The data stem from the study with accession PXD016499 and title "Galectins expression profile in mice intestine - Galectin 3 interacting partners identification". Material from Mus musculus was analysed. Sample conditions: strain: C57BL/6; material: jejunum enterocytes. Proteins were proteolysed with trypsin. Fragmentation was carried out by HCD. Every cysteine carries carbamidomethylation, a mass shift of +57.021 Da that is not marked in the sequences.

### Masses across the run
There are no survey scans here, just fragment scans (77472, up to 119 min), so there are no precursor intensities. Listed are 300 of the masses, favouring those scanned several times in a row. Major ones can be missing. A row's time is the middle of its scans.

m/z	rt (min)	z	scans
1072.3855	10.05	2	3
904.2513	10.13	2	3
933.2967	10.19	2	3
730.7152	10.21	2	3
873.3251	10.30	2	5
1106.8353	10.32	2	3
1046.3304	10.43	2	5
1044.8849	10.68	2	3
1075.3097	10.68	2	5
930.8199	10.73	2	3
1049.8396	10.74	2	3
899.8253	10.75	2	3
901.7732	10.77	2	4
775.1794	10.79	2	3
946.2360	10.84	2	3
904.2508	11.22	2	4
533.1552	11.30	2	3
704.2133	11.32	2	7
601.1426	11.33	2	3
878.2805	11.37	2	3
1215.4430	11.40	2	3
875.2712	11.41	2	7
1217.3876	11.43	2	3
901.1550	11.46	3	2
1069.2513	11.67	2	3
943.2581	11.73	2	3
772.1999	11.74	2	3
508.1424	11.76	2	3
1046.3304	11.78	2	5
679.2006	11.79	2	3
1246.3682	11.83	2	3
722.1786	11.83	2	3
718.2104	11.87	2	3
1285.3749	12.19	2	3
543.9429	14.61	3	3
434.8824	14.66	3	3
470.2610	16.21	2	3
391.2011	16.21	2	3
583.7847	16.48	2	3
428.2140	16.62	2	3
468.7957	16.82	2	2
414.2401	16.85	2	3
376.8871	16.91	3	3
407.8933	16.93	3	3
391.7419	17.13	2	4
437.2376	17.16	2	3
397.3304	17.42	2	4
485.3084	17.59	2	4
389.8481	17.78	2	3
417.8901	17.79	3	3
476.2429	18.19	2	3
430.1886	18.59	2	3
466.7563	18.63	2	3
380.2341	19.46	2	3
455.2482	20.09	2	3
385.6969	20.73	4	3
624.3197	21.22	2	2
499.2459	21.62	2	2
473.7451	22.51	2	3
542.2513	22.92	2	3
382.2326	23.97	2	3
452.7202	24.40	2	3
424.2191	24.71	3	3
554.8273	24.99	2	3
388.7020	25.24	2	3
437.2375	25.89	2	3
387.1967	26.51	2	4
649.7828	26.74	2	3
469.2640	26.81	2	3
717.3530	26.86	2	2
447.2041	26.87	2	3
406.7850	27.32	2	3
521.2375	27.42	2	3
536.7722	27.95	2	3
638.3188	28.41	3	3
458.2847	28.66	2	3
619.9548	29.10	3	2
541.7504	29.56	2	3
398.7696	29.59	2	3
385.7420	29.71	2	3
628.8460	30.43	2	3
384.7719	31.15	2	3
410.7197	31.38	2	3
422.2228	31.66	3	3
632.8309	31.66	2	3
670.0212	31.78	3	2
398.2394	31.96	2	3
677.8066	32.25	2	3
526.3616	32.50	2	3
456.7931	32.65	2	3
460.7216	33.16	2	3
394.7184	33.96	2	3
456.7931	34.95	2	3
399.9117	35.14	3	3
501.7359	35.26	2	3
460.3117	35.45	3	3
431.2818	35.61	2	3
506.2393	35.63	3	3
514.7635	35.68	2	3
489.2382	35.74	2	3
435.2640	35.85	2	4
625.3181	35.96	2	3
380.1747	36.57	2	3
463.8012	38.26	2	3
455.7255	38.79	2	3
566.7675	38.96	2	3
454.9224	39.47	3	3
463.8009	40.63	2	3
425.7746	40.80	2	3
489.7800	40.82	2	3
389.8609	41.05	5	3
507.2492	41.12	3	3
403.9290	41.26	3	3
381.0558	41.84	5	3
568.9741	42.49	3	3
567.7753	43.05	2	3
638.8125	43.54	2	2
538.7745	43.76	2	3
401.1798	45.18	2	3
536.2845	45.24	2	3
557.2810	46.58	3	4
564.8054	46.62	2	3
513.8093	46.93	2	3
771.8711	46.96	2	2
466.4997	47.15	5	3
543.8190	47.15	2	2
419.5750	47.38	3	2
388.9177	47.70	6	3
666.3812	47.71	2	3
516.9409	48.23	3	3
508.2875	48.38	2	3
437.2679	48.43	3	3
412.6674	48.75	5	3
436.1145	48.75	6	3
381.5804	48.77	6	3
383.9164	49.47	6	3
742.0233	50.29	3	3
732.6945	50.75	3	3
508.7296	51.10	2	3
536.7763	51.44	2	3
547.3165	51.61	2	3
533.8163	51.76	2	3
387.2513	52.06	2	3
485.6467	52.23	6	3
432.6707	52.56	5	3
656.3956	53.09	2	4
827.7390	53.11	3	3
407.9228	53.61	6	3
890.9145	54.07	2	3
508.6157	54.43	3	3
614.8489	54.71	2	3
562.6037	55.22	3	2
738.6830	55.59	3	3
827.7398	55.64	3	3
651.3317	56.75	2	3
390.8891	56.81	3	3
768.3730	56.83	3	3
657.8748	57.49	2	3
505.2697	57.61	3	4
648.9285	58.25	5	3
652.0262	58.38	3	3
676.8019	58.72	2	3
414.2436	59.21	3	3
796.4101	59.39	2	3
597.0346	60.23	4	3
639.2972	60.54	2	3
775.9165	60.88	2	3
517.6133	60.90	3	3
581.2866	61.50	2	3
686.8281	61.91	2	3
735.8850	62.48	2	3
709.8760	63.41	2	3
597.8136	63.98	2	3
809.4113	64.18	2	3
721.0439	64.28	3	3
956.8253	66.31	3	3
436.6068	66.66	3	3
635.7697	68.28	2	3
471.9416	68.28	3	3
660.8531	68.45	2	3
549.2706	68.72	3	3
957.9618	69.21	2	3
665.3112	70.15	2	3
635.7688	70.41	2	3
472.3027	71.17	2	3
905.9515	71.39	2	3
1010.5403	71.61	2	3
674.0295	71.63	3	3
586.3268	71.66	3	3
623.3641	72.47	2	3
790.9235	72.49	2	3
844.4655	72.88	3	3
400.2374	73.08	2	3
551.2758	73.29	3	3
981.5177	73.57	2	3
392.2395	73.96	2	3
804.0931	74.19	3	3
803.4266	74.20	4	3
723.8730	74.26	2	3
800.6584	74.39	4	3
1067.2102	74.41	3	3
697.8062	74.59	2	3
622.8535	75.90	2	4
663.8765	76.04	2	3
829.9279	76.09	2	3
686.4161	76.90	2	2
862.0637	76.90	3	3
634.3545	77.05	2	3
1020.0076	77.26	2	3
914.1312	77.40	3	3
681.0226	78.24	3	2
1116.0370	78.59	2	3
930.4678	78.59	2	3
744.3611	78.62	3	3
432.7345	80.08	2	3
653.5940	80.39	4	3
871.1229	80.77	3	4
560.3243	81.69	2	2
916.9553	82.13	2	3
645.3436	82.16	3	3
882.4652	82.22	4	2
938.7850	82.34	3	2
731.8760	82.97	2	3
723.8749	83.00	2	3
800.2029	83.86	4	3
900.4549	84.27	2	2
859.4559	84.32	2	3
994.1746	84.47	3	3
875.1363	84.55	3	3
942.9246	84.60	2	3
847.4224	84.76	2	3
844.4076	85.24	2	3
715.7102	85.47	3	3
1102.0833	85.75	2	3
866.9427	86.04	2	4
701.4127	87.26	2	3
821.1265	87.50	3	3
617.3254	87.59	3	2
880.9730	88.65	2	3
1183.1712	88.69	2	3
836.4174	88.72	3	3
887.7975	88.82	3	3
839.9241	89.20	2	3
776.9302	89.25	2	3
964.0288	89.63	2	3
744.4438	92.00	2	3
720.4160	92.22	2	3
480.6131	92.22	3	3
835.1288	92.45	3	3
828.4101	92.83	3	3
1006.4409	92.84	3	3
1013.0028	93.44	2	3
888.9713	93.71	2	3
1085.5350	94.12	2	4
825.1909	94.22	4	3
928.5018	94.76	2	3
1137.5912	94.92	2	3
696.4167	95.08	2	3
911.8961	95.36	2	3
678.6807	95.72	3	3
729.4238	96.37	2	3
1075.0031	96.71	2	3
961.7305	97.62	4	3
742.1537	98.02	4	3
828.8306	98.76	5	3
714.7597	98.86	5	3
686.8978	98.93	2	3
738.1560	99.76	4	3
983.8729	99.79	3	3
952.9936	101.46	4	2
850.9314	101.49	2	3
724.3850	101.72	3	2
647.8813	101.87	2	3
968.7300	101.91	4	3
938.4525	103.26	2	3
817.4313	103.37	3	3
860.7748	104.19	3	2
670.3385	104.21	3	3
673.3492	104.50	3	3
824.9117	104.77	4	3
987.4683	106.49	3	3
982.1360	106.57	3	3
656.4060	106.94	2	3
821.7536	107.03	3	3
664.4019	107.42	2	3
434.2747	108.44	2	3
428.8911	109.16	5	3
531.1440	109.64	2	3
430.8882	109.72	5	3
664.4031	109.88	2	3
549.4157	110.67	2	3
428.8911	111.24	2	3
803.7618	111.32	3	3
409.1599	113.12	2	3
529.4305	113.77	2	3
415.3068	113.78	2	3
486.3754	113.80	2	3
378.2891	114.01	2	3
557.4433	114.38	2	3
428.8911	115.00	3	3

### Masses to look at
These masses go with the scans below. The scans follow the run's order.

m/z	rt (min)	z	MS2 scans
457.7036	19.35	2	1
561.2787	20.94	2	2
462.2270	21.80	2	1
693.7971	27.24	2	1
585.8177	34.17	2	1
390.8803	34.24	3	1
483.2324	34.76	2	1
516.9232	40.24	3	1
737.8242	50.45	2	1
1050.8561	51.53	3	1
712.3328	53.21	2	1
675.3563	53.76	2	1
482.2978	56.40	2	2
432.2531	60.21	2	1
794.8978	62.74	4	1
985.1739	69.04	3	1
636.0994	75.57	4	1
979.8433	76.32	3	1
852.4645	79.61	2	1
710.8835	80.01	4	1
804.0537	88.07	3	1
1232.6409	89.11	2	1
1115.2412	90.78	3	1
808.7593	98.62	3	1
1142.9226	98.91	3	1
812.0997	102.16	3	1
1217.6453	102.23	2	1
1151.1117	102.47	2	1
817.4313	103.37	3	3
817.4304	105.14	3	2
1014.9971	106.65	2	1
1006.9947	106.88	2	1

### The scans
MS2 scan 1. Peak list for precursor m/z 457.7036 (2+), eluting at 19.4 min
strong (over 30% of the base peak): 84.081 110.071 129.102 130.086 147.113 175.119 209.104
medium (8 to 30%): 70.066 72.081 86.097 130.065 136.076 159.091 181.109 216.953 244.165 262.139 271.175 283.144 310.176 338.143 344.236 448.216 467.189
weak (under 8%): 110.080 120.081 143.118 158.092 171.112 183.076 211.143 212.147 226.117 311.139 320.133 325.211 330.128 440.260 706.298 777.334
ID: HAEEWDK [high]
Labelled peaks: {"84.081": "immonium K-17", "110.071": "immonium H", "129.102": "y1-18", "130.086": "y1-17", "147.113": "y1", "159.091": "immonium W", "181.109": "a2", "209.104": "b2", "262.139": "y2", "320.133": "b3-18", "330.128": "int(AEE)", "338.143": "b3", "448.216": "y3", "467.189": "b4", "706.298": "y5", "777.334": "y6"}

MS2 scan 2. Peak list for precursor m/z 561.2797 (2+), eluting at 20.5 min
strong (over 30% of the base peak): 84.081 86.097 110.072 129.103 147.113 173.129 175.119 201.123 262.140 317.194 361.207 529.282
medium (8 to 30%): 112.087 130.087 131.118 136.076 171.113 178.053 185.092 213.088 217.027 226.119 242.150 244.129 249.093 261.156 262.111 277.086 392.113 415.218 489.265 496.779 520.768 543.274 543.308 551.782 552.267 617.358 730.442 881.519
ID: M[+15.9949]EDIKEVNK [high]
Labelled peaks: {"84.081": "immonium K-17", "86.097": "immonium L/I", "129.103": "y1-18", "130.087": "y1-17", "147.113": "y1", "213.088": "b2-64", "244.129": "y2-17", "249.093": "a2", "261.156": "y2", "277.086": "b2", "392.113": "b3", "489.265": "y4", "529.282": "parent-64^2", "552.267": "parent-18^2", "617.358": "y5", "730.442": "y6"}

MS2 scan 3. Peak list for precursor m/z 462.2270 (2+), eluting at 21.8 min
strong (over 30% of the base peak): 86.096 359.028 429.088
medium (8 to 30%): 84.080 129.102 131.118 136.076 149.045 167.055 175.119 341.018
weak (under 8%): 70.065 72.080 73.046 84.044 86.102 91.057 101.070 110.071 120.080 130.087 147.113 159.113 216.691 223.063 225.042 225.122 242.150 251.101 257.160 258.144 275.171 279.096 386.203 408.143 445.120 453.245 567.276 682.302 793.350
ID: LQDYEQK [high]
Labelled peaks: {"84.044": "immonium E-18", "84.080": "immonium K-17", "86.096": "immonium L/I", "101.070": "immonium Q", "129.102": "y1-18", "130.087": "y1-17", "136.076": "immonium Y", "147.113": "y1", "225.122": "b2-17", "242.150": "b2", "257.160": "y2-18", "258.144": "y2-17", "275.171": "y2", "386.203": "y3-18", "567.276": "y4", "682.302": "y5"}

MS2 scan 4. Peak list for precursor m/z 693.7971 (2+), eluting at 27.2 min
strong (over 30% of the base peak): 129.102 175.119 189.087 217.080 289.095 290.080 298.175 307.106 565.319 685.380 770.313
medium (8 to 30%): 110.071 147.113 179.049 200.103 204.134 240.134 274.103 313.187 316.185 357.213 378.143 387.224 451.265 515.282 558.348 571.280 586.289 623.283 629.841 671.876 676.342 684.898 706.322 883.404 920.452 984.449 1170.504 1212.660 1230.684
ID: SEGETIM[+15.9949]SSNMGK [high]
Labelled peaks: {"129.102": "y1-18", "147.113": "y1", "189.087": "a2", "204.134": "y2", "217.080": "b2", "274.103": "b3", "623.283": "y6", "770.313": "y7", "883.404": "y8", "920.452": "y9-64", "984.449": "y9", "1170.504": "y11"}

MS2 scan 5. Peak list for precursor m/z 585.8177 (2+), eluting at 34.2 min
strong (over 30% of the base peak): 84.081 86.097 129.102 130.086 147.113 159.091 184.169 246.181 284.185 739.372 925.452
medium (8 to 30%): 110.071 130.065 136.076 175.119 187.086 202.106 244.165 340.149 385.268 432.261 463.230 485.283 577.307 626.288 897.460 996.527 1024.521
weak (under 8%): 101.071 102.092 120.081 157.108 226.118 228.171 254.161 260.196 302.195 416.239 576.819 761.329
ID: RPENELWVK [high]
Labelled peaks: {"84.081": "immonium K-17", "86.097": "immonium L/I", "129.102": "y1-18", "130.086": "y1-17", "147.113": "y1", "159.091": "immonium W", "228.171": "y2-18", "246.181": "y2", "254.161": "b2", "432.261": "y3", "463.230": "b7^2", "577.307": "parent-17^2", "626.288": "b5", "739.372": "b6", "897.460": "a7", "925.452": "b7", "996.527": "a8", "1024.521": "b8"}

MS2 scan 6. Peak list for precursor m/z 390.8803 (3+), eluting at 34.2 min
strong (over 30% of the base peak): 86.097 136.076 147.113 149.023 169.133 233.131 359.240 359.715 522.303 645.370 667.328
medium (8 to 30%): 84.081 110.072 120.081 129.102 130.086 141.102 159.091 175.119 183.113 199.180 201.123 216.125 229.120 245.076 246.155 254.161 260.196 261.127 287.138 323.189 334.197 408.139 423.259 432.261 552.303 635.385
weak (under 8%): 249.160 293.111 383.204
The same neutral mass as scan 5, at another charge and at about the same time. Recurring here: that scan's b2, y1 and y3.
ID: RPENELWVK [fairly high]
Labelled peaks: {"84.081": "immonium K-17", "86.097": "immonium L/I", "129.102": "y1-18", "130.086": "y1-17", "147.113": "y1", "159.091": "immonium W", "254.161": "b2", "383.204": "b3", "432.261": "y3"}

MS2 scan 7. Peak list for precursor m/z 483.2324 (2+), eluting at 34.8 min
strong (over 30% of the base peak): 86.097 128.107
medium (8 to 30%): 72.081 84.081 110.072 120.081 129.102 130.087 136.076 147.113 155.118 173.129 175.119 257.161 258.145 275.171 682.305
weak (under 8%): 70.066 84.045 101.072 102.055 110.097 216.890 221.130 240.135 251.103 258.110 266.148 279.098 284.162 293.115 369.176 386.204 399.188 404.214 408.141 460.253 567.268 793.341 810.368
Relative to scan 3, the neutral mass is about 42.01 Da heavier. The peaks in common include scan 3's y1, y2 and y5. Moved by the same mass: that scan's b2 to 284.162.
ID: [+42.0106]-LQDYEQK [fairly high]
Labelled peaks: {"84.045": "immonium E-18", "84.081": "immonium K-17", "86.097": "immonium L/I", "101.072": "immonium Q", "102.055": "immonium E", "128.107": "a1", "129.102": "y1-18", "130.087": "y1-17", "136.076": "immonium Y", "147.113": "y1", "251.103": "int(DY-28)", "257.161": "y2-18", "258.110": "int(EQ)", "258.145": "y2-17", "266.148": "b2-18", "275.171": "y2", "279.098": "int(DY)", "284.162": "b2", "293.115": "int(YE)", "386.204": "y3-18", "399.188": "b3", "404.214": "y3", "408.141": "int(DYE)", "682.305": "y5", "793.341": "y6-17", "810.368": "y6"}

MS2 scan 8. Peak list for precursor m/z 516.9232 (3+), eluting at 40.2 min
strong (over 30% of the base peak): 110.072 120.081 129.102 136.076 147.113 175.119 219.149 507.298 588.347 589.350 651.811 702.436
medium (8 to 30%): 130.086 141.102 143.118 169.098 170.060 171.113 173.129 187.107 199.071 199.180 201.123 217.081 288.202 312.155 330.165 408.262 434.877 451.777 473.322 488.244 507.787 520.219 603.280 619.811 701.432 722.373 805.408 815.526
ID: FVPAEM[+15.9949]GMHTVSVK [very low]; alternatively FVPAEMGM[+15.9949]HTVSVK [very low]
Labelled peaks, assuming the first: {"110.072": "immonium H", "120.081": "immonium F", "129.102": "y1-18", "130.086": "y1-17", "147.113": "y1", "219.149": "a2", "434.877": "y12^3", "603.280": "y11^2", "619.811": "y12-64^2", "651.811": "y12^2"}
Apparently also in the isolation window: ESLIDGIKR, charge 2, m/z 515.80; its peaks: y1 175.119, b2 217.081, b3 330.165, y4 473.322, y5 588.347, y6 701.432

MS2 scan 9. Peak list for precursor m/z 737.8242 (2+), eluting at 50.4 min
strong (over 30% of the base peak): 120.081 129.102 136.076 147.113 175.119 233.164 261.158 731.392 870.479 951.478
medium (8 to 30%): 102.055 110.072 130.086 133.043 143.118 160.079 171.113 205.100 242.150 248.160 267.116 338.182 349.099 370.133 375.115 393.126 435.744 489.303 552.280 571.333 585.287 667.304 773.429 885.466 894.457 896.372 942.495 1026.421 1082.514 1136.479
ID: MTCMGYPGTTLDK [fairly high]
Labelled peaks: {"129.102": "y1-18", "130.086": "y1-17", "133.043": "immonium C(cam)", "136.076": "immonium Y", "147.113": "y1", "205.100": "a2", "349.099": "int(CMG)", "375.115": "b3-18", "393.126": "b3", "585.287": "int(PGTTLD)", "731.392": "y7", "894.457": "y8", "951.478": "y9", "1082.514": "y10"}

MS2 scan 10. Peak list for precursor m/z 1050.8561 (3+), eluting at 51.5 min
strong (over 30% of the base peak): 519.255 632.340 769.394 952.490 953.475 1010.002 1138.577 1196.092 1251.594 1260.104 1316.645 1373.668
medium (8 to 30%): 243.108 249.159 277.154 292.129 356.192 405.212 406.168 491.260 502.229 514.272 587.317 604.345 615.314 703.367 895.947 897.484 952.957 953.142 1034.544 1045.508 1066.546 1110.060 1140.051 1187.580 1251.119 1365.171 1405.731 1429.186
ID: IYQNIQDGSLDLNAAESGVQHKPSAPQGGR [high]
Labelled peaks: {"243.108": "int(QN)", "249.159": "a2", "277.154": "b2", "292.129": "int(YQ)", "356.192": "int(QNI)", "405.212": "b3", "491.260": "a4", "502.229": "b4-17", "514.272": "y5", "519.255": "b4", "604.345": "a5", "615.314": "b5-17", "632.340": "b5", "703.367": "y14^2", "769.394": "y8", "895.947": "y18^2", "897.484": "y9", "952.490": "y19^2", "1010.002": "y20^2", "1034.544": "y10", "1066.546": "y21^2", "1110.060": "y22^2", "1138.577": "y23^2", "1187.580": "y24-17^2", "1196.092": "y24^2", "1251.119": "y25-18^2", "1251.594": "y25-17^2", "1260.104": "y25^2", "1316.645": "y26^2", "1365.171": "y27-17^2", "1373.668": "y27^2", "1405.731": "y14", "1429.186": "y28-17^2"}

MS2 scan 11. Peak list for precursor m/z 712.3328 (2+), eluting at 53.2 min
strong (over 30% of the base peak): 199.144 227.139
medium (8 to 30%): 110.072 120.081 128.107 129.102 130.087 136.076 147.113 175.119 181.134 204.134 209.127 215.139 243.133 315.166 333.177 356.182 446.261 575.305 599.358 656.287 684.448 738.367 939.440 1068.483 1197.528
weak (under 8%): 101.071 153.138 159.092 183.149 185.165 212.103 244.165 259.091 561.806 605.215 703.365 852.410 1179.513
ID: none found

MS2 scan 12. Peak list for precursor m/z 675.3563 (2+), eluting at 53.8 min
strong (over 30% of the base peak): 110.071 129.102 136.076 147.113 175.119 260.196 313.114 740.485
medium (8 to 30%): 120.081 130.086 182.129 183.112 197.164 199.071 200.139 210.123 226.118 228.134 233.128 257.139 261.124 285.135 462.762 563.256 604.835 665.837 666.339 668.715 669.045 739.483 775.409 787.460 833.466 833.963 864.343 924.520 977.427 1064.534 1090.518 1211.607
ID: [+26.0157]-DGNLHEGDIILK [fairly high]
Labelled peaks: {"110.071": "immonium H", "129.102": "y1-18", "130.086": "y1-17", "147.113": "y1", "199.071": "b2", "260.196": "y2", "313.114": "b3", "462.762": "y8^2", "563.256": "b5", "604.835": "y11^2", "787.460": "y7", "864.343": "b8", "924.520": "y8", "977.427": "b9", "1090.518": "b10"}

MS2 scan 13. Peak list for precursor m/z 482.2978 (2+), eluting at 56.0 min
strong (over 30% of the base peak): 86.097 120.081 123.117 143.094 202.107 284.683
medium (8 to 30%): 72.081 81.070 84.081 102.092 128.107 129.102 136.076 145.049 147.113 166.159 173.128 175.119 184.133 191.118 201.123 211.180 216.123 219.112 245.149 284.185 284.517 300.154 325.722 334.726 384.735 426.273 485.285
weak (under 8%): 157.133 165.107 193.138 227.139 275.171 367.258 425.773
ID: VTLYIVAGK [fairly high]
Labelled peaks: {"72.081": "immonium V", "84.081": "immonium K-17", "86.097": "immonium L/I", "129.102": "y1-18", "136.076": "immonium Y", "147.113": "y1", "173.128": "a2", "201.123": "b2", "275.171": "y3"}

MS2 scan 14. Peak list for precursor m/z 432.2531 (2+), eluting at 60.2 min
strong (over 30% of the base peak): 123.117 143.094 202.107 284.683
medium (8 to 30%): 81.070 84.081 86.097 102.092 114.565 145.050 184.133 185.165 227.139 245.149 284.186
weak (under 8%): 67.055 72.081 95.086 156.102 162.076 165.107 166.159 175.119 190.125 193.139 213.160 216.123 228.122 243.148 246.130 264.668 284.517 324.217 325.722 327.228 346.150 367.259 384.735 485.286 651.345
ID: VLELFSR [medium]
Labelled peaks: {"72.081": "immonium V", "86.097": "immonium L/I", "175.119": "y1", "185.165": "a2", "213.160": "b2", "651.345": "y5"}

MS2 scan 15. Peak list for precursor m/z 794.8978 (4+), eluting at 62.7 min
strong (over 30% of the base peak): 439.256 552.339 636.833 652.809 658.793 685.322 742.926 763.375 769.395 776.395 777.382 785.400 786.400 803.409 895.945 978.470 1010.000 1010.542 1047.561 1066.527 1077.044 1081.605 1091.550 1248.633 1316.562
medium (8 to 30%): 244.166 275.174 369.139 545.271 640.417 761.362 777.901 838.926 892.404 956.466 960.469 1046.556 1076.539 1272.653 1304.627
ID: unassigned

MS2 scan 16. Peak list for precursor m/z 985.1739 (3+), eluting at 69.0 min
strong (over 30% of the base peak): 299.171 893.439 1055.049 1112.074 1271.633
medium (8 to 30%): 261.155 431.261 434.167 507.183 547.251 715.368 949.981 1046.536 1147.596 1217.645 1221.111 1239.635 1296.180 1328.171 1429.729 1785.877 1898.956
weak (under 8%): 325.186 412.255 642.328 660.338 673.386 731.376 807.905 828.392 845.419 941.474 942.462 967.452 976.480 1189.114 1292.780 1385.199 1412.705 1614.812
ID: GQILTM[+15.9949]ANPIIGNGGAPDTTARDELGLNK [high]
Labelled peaks: {"261.155": "y2", "299.171": "b3", "325.186": "int(NPI)", "412.255": "b4", "431.261": "y4", "434.167": "int(TM[+15.9949]AN)", "642.328": "b6-18", "660.338": "b6", "673.386": "y6", "715.368": "y13^2", "731.376": "b7", "807.905": "y16^2", "828.392": "b8-17", "845.419": "b8", "893.439": "y18^2", "941.474": "y19-17^2", "942.462": "b9", "949.981": "y19^2", "1046.536": "y21-17^2", "1055.049": "y21^2", "1112.074": "y22^2", "1147.596": "y23^2", "1189.114": "y24-64^2", "1217.645": "y11", "1221.111": "y24^2", "1239.635": "y25-64^2", "1271.633": "y25^2", "1296.180": "y26-64^2", "1328.171": "y26^2", "1412.705": "y13-17", "1429.729": "y13", "1614.812": "y16", "1785.877": "y18", "1898.956": "y19"}

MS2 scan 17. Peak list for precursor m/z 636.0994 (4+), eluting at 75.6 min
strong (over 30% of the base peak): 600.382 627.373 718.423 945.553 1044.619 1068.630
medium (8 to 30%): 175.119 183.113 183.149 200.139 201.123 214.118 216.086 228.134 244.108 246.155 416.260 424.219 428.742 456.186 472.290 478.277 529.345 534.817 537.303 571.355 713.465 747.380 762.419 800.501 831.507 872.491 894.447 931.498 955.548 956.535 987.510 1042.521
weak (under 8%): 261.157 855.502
ID: IGLIHGHQVIPWGDM[+15.9949]ASLALLQR [fairly high]
Labelled peaks: {"175.119": "y1", "416.260": "y3", "428.742": "b8^2", "456.186": "int(PWGD)", "478.277": "b9^2", "529.345": "y4", "534.817": "b10^2", "600.382": "y5", "713.465": "y6", "800.501": "y7", "955.548": "b9", "1068.630": "b10"}
Apparently also in the isolation window: QVVNIPSFIVR, charge 2, m/z 636.38; its peaks: b2 228.134, y6 718.423, y7 831.507, y8 945.553, y9 1044.619

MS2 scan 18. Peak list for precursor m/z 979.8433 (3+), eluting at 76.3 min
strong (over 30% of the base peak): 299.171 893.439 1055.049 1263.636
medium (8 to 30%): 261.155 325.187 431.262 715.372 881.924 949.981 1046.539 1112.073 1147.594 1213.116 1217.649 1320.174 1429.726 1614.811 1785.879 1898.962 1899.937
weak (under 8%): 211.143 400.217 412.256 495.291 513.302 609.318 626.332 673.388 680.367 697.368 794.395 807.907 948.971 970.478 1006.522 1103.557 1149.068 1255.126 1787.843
Relative to scan 16, this peptide measures about 15.99 Da lighter. Recurring here: scan 16's y16^2, y18, y18^2, y19, y19^2, y21^2, y22^2 and y23^2. Moved by the same mass, divided by the ion's charge: scan 16's b7 to 715.372, y24^2 to 1213.116, y25^2 to 1263.636, y26^2 to 1320.174.
ID: GQILTMANPIIGNGGAPDTTARDELGLNK [high]
Labelled peaks: {"211.143": "int(PI)", "261.155": "y2", "299.171": "b3", "325.187": "int(NPI)", "412.256": "b4", "431.262": "y4", "495.291": "b5-18", "513.302": "b5", "626.332": "b6-18", "673.388": "y6", "697.368": "b7-18", "715.372": "b7", "807.907": "y16^2", "893.439": "y18^2", "949.981": "y19^2", "1006.522": "y20^2", "1046.539": "y21-17^2", "1055.049": "y21^2", "1103.557": "y22-17^2", "1112.073": "y22^2", "1147.594": "y23^2", "1213.116": "y24^2", "1217.649": "y11", "1255.126": "y25-17^2", "1263.636": "y25^2", "1320.174": "y26^2", "1429.726": "y13", "1614.811": "y16", "1785.879": "y18", "1898.962": "y19"}

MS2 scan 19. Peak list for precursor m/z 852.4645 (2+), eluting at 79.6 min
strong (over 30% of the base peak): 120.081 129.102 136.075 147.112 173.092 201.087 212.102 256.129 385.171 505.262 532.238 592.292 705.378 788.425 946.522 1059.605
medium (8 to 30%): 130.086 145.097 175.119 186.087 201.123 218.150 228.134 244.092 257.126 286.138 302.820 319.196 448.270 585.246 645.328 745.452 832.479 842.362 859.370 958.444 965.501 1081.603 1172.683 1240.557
ID: [+26.0157]-TQEFILNSPTVTSIK [fairly high]
Labelled peaks: {"120.081": "immonium F", "129.102": "y1-18", "130.086": "y1-17", "147.112": "y1", "201.123": "int(TV)", "228.134": "a2", "256.129": "b2", "286.138": "int(SPT)", "385.171": "b3", "448.270": "y4", "532.238": "b4", "645.328": "b5", "745.452": "y7", "832.479": "y8", "946.522": "y9", "1059.605": "y10", "1172.683": "y11"}

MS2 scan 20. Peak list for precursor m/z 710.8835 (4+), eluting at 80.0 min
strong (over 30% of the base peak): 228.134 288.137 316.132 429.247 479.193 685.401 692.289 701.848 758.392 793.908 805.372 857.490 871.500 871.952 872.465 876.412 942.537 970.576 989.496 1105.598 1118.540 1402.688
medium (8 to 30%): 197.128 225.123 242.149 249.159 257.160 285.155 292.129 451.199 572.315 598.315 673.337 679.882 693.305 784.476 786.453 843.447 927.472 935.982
ID: YQKPVVAAIQGVALGGGLELALGCHYR [high]
Labelled peaks: {"197.128": "int(PV)", "228.134": "int(GVA)", "242.149": "int(IQ)", "257.160": "int(QK)", "285.155": "int(QGV)", "292.129": "b2", "429.247": "b8^2", "673.337": "y12^2", "692.289": "y5", "701.848": "y13^2", "758.392": "y14^2", "786.453": "b7", "793.908": "y15^2", "805.372": "y6", "843.447": "y16^2", "857.490": "b8", "871.952": "y17^2", "876.412": "y7", "927.472": "y18-17^2", "935.982": "y18^2", "970.576": "b9", "989.496": "y8", "1118.540": "y9", "1402.688": "y13"}

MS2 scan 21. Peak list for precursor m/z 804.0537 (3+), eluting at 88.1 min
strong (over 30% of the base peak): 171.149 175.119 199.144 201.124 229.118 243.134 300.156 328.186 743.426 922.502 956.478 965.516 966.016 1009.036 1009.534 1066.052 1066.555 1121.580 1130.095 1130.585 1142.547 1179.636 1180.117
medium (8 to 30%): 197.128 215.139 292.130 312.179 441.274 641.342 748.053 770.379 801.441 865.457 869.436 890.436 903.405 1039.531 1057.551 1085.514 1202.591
ID: GLYSALAGFCDIGESVEETVHR [fairly high]
Labelled peaks: {"175.119": "y1", "312.179": "y2", "641.342": "y5", "770.379": "y6", "869.436": "y7", "903.405": "y16^2", "956.478": "y8", "1085.514": "y9", "1142.547": "y10"}

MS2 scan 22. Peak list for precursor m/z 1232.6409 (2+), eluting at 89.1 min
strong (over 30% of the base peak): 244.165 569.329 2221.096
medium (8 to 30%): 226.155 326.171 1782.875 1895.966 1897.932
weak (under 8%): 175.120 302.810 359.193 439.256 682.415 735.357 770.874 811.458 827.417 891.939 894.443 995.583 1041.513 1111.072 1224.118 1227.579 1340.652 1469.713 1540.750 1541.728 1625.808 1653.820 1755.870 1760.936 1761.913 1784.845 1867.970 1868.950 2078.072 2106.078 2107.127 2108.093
ID: IREYFGQFGEIEAIELPIDPK [high]
Labelled peaks: {"226.155": "y2-18", "244.165": "y2", "326.171": "int(PID)", "359.193": "y3", "439.256": "int(LPID)", "569.329": "y5", "682.415": "y6", "735.357": "b12^2", "770.874": "b13^2", "811.458": "y7", "827.417": "b14^2", "891.939": "b15^2", "894.443": "b7", "995.583": "y9", "1041.513": "b8", "1111.072": "b19^2", "1224.118": "parent-17^2", "1227.579": "b10", "1340.652": "b11", "1469.713": "b12", "1540.750": "b13", "1653.820": "b14", "1782.875": "b15", "1867.970": "a16", "1895.966": "b16", "2106.078": "b18", "2221.096": "b19"}

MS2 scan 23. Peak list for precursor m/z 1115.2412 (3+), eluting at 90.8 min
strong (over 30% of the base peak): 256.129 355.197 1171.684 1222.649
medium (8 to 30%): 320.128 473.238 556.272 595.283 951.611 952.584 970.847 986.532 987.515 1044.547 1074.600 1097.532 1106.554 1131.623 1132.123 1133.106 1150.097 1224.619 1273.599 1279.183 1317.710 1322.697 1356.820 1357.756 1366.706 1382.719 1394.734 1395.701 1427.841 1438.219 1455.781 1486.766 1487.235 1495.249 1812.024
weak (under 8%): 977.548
ID: [+42.0106]-AAAVNSGSSLPLFDCPTWAGKPPPGLHLDVVK [fairly high]
Labelled peaks: {"256.129": "b3", "355.197": "b4", "473.238": "int(PLFD)", "556.272": "b6", "595.283": "b7-18", "986.532": "y18^2", "1171.684": "y11", "1222.649": "y22^2", "1279.183": "y23^2", "1322.697": "y24^2", "1356.820": "y13", "1394.734": "y26^2", "1427.841": "y14", "1438.219": "y27^2", "1486.766": "y28-17^2", "1495.249": "y28^2", "1812.024": "y17"}

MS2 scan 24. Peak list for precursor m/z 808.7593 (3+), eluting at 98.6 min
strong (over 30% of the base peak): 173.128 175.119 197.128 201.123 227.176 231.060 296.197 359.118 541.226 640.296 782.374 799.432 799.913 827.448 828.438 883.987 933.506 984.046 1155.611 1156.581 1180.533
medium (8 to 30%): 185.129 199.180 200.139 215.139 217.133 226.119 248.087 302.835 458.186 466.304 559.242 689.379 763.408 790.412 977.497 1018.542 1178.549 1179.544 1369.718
ID: unknown

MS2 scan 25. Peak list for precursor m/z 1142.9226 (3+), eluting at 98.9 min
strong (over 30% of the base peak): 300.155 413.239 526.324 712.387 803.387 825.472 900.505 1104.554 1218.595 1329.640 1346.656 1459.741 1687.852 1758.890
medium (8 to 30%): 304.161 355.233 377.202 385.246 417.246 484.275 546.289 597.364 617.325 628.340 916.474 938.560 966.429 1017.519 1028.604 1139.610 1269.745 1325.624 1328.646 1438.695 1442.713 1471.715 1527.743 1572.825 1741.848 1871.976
ID: ILQMEEEYIHQLCEDIIQLKPDVVITEK [fairly high]
Labelled peaks: {"355.233": "b3", "377.202": "y3", "900.505": "y8", "966.429": "b15^2", "1028.604": "y9", "1139.610": "y19^2", "1269.745": "y11", "1527.743": "b12"}

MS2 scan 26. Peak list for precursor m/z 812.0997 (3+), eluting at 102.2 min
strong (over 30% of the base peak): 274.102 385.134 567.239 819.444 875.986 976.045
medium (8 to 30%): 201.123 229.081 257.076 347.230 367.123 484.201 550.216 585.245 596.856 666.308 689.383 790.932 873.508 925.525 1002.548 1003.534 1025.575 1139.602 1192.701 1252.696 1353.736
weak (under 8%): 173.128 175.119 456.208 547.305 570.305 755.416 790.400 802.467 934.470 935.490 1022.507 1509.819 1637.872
ID: [+26.0157]-DDQVTVIGAGVTLHEALAAAESLK [fairly high]
Labelled peaks: {"173.128": "int(VT-28)", "201.123": "int(VT)", "229.081": "a2", "257.076": "b2", "347.230": "y3", "367.123": "b3-18", "385.134": "b3", "456.208": "a4", "484.201": "b4", "547.305": "y5", "567.239": "b5-18", "570.305": "y11^2", "585.245": "b5", "666.308": "b6-18", "689.383": "y7", "755.416": "y15^2", "790.932": "y16^2", "802.467": "y8", "819.444": "y17^2", "873.508": "y9", "875.986": "y18^2", "925.525": "y19^2", "935.490": "b19-18^2", "976.045": "y20^2", "1002.548": "y10", "1025.575": "y21^2", "1139.602": "y11", "1252.696": "y12", "1353.736": "y13", "1509.819": "y15", "1637.872": "y17"}

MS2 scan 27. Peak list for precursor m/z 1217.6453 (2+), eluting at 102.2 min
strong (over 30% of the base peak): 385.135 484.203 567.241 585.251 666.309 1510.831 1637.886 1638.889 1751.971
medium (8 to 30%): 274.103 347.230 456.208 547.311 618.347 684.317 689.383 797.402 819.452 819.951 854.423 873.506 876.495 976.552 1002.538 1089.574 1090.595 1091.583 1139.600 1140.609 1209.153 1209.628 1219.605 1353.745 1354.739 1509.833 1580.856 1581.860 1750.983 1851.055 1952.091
The same neutral mass as scan 26, at another charge and at about the same time. Recurring here: scan 26's y7, y9, y10, y11, y13, y15, y17 and y17^2.
ID: [+26.0157]-DDQVTVIGAGVTLHEALAAAESLK [fairly high]
Labelled peaks: {"347.230": "y3", "385.135": "b3", "456.208": "a4", "484.203": "b4", "547.311": "y5", "567.241": "b5-18", "585.251": "b5", "618.347": "y6", "666.309": "b6-18", "684.317": "b6", "689.383": "y7", "797.402": "b7", "819.452": "y17^2", "819.951": "y17^2 isotope", "854.423": "b8", "873.506": "y9", "1002.538": "y10", "1139.600": "y11", "1140.609": "y11 isotope", "1353.745": "y13", "1354.739": "y13 isotope", "1509.833": "y15", "1510.831": "y15 isotope", "1580.856": "y16", "1637.886": "y17", "1638.889": "y17 isotope", "1750.983": "y18"}

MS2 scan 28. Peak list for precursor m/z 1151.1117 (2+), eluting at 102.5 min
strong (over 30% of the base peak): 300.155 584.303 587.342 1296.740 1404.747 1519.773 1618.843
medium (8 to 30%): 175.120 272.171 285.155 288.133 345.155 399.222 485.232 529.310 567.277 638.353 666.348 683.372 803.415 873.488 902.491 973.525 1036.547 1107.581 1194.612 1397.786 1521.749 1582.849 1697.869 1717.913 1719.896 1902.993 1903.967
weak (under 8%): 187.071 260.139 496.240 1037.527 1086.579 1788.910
ID: DALVNAVVDPLSAYSSAVASVPR [high]
Labelled peaks: {"175.120": "y1", "187.071": "b2", "272.171": "y2", "285.155": "int(VNA)", "300.155": "b3", "399.222": "b4", "496.240": "b5-17", "529.310": "y5", "567.277": "b6-17", "584.303": "b6", "666.348": "b7-17", "683.372": "b7", "1036.547": "y10", "1107.581": "y11", "1194.612": "y12", "1404.747": "y14", "1519.773": "y15", "1618.843": "y16", "1717.913": "y17", "1902.993": "y19"}

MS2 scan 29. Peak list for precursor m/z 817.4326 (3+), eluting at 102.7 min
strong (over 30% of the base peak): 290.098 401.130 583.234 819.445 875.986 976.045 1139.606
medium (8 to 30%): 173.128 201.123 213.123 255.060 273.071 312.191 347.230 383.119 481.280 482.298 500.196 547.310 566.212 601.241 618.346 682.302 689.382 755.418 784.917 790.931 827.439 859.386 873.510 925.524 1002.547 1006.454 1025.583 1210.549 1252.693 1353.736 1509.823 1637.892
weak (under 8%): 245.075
Against scan 26, this peptide measures about 16.00 Da heavier. The peaks in common include that scan's y15^2, y16^2, y17, y17^2, y18^2, y19^2, y20^2 and y21^2. Moved by the same mass: that scan's b2 to 273.071, b3 to 401.130, b4 to 500.196, b5 to 601.241.
ID: [+42.0106]-DDQVTVIGAGVTLHEALAAAESLK [medium]
Labelled peaks: {"173.128": "int(VT-28)", "201.123": "int(VT)", "245.075": "a2", "255.060": "b2-18", "273.071": "b2", "347.230": "y3", "383.119": "b3-18", "401.130": "b3", "500.196": "b4", "547.310": "y5", "583.234": "b5-18", "601.241": "b5", "618.346": "y6", "682.302": "b6-18", "689.382": "y7", "755.418": "y15^2", "790.931": "y16^2", "819.445": "y17^2", "873.510": "y9", "875.986": "y18^2", "925.524": "y19^2", "976.045": "y20^2", "1002.547": "y10", "1025.583": "y21^2", "1139.606": "y11", "1252.693": "y12", "1353.736": "y13", "1509.823": "y15", "1637.892": "y17"}

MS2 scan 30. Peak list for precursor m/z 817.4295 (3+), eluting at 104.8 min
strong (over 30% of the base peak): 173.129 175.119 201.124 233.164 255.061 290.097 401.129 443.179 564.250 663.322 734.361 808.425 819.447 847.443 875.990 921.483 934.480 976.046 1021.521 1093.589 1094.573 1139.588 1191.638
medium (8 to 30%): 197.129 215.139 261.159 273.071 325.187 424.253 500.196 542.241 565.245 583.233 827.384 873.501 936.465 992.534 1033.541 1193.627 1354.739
ID: [+42.0106]-DDQVTVIGAGVTLHEALAAAESLK [very low]
Labelled peaks: {"255.061": "b2-18", "273.071": "b2", "401.129": "b3", "500.196": "b4", "583.233": "b5-18", "819.447": "y17^2", "873.501": "y9", "875.990": "y18^2", "976.046": "y20^2", "1139.588": "y11"}

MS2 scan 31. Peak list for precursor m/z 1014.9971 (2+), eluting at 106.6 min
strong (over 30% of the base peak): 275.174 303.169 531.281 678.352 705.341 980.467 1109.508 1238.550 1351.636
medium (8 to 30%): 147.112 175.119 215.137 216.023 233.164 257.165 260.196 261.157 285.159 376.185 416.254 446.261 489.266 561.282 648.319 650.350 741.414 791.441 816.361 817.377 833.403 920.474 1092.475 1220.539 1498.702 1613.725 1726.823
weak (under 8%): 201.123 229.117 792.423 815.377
ID: [+42.0106]-LFLDFLEEFQGSDGEIK [fairly high]
Labelled peaks: {"147.112": "y1", "201.123": "int(LD-28)", "229.117": "int(LD)", "233.164": "int(FL-28)", "260.196": "y2", "261.157": "int(FL)", "275.174": "a2", "285.159": "b2-18", "303.169": "b2", "376.185": "int(FLD)", "416.254": "b3", "446.261": "y4", "531.281": "b4", "561.282": "y5", "648.319": "y6", "650.350": "a5", "678.352": "b5", "705.341": "y7", "833.403": "y8", "920.474": "b7", "980.467": "y9", "1092.475": "y10-17", "1109.508": "y10", "1220.539": "y11-18", "1238.550": "y11", "1351.636": "y12", "1498.702": "y13", "1613.725": "y14", "1726.823": "y15"}

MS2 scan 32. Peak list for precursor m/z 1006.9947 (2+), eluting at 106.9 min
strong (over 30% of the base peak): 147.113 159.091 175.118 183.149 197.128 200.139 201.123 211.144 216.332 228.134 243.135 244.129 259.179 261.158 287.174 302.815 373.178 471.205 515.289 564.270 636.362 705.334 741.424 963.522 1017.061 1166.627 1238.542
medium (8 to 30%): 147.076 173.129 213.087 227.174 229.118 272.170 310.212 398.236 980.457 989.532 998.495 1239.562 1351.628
ID: [+26.0157]-LFLDFLEEFQGSDGEIK [very low]
Labelled peaks: {"147.113": "y1", "259.179": "a2", "287.174": "b2", "515.289": "b4", "705.334": "y7", "980.457": "y9", "998.495": "parent-17^2", "1238.542": "y11", "1351.628": "y12"}

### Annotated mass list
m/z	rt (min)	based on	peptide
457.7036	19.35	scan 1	HAEEWDK
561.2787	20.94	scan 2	M[+15.9949]EDIKEVNK
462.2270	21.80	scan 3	LQDYEQK
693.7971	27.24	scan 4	SEGETIM[+15.9949]SSNMGK
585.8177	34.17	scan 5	RPENELWVK
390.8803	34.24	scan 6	RPENELWVK
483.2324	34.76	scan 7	[+42.0106]-LQDYEQK
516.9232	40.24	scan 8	FVPAEM[+15.9949]GMHTVSVK (only a guess)
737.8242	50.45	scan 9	MTCMGYPGTTLDK
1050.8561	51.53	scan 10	IYQNIQDGSLDLNAAESGVQHKPSAPQGGR
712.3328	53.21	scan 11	no label
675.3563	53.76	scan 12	[+26.0157]-DGNLHEGDIILK
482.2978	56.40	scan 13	VTLYIVAGK
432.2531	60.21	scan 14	VLELFSR (uncertain)
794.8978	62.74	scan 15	no label
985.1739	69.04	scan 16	GQILTM[+15.9949]ANPIIGNGGAPDTTARDELGLNK
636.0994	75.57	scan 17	IGLIHGHQVIPWGDM[+15.9949]ASLALLQR
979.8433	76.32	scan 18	GQILTMANPIIGNGGAPDTTARDELGLNK
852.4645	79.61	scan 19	[+26.0157]-TQEFILNSPTVTSIK
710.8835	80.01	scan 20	YQKPVVAAIQGVALGGGLELALGCHYR
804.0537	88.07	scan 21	GLYSALAGFCDIGESVEETVHR
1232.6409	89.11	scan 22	IREYFGQFGEIEAIELPIDPK
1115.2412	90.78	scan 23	[+42.0106]-AAAVNSGSSLPLFDCPTWAGKPPPGLHLDVVK
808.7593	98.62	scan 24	no label
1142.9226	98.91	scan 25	ILQMEEEYIHQLCEDIIQLKPDVVITEK
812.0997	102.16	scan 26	[+26.0157]-DDQVTVIGAGVTLHEALAAAESLK
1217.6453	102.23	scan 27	[+26.0157]-DDQVTVIGAGVTLHEALAAAESLK
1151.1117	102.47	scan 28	DALVNAVVDPLSAYSSAVASVPR
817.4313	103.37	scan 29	[+42.0106]-DDQVTVIGAGVTLHEALAAAESLK (uncertain)
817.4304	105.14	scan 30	[+42.0106]-DDQVTVIGAGVTLHEALAAAESLK (only a guess)
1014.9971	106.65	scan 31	[+42.0106]-LFLDFLEEFQGSDGEIK
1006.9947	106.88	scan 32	[+26.0157]-LFLDFLEEFQGSDGEIK (only a guess)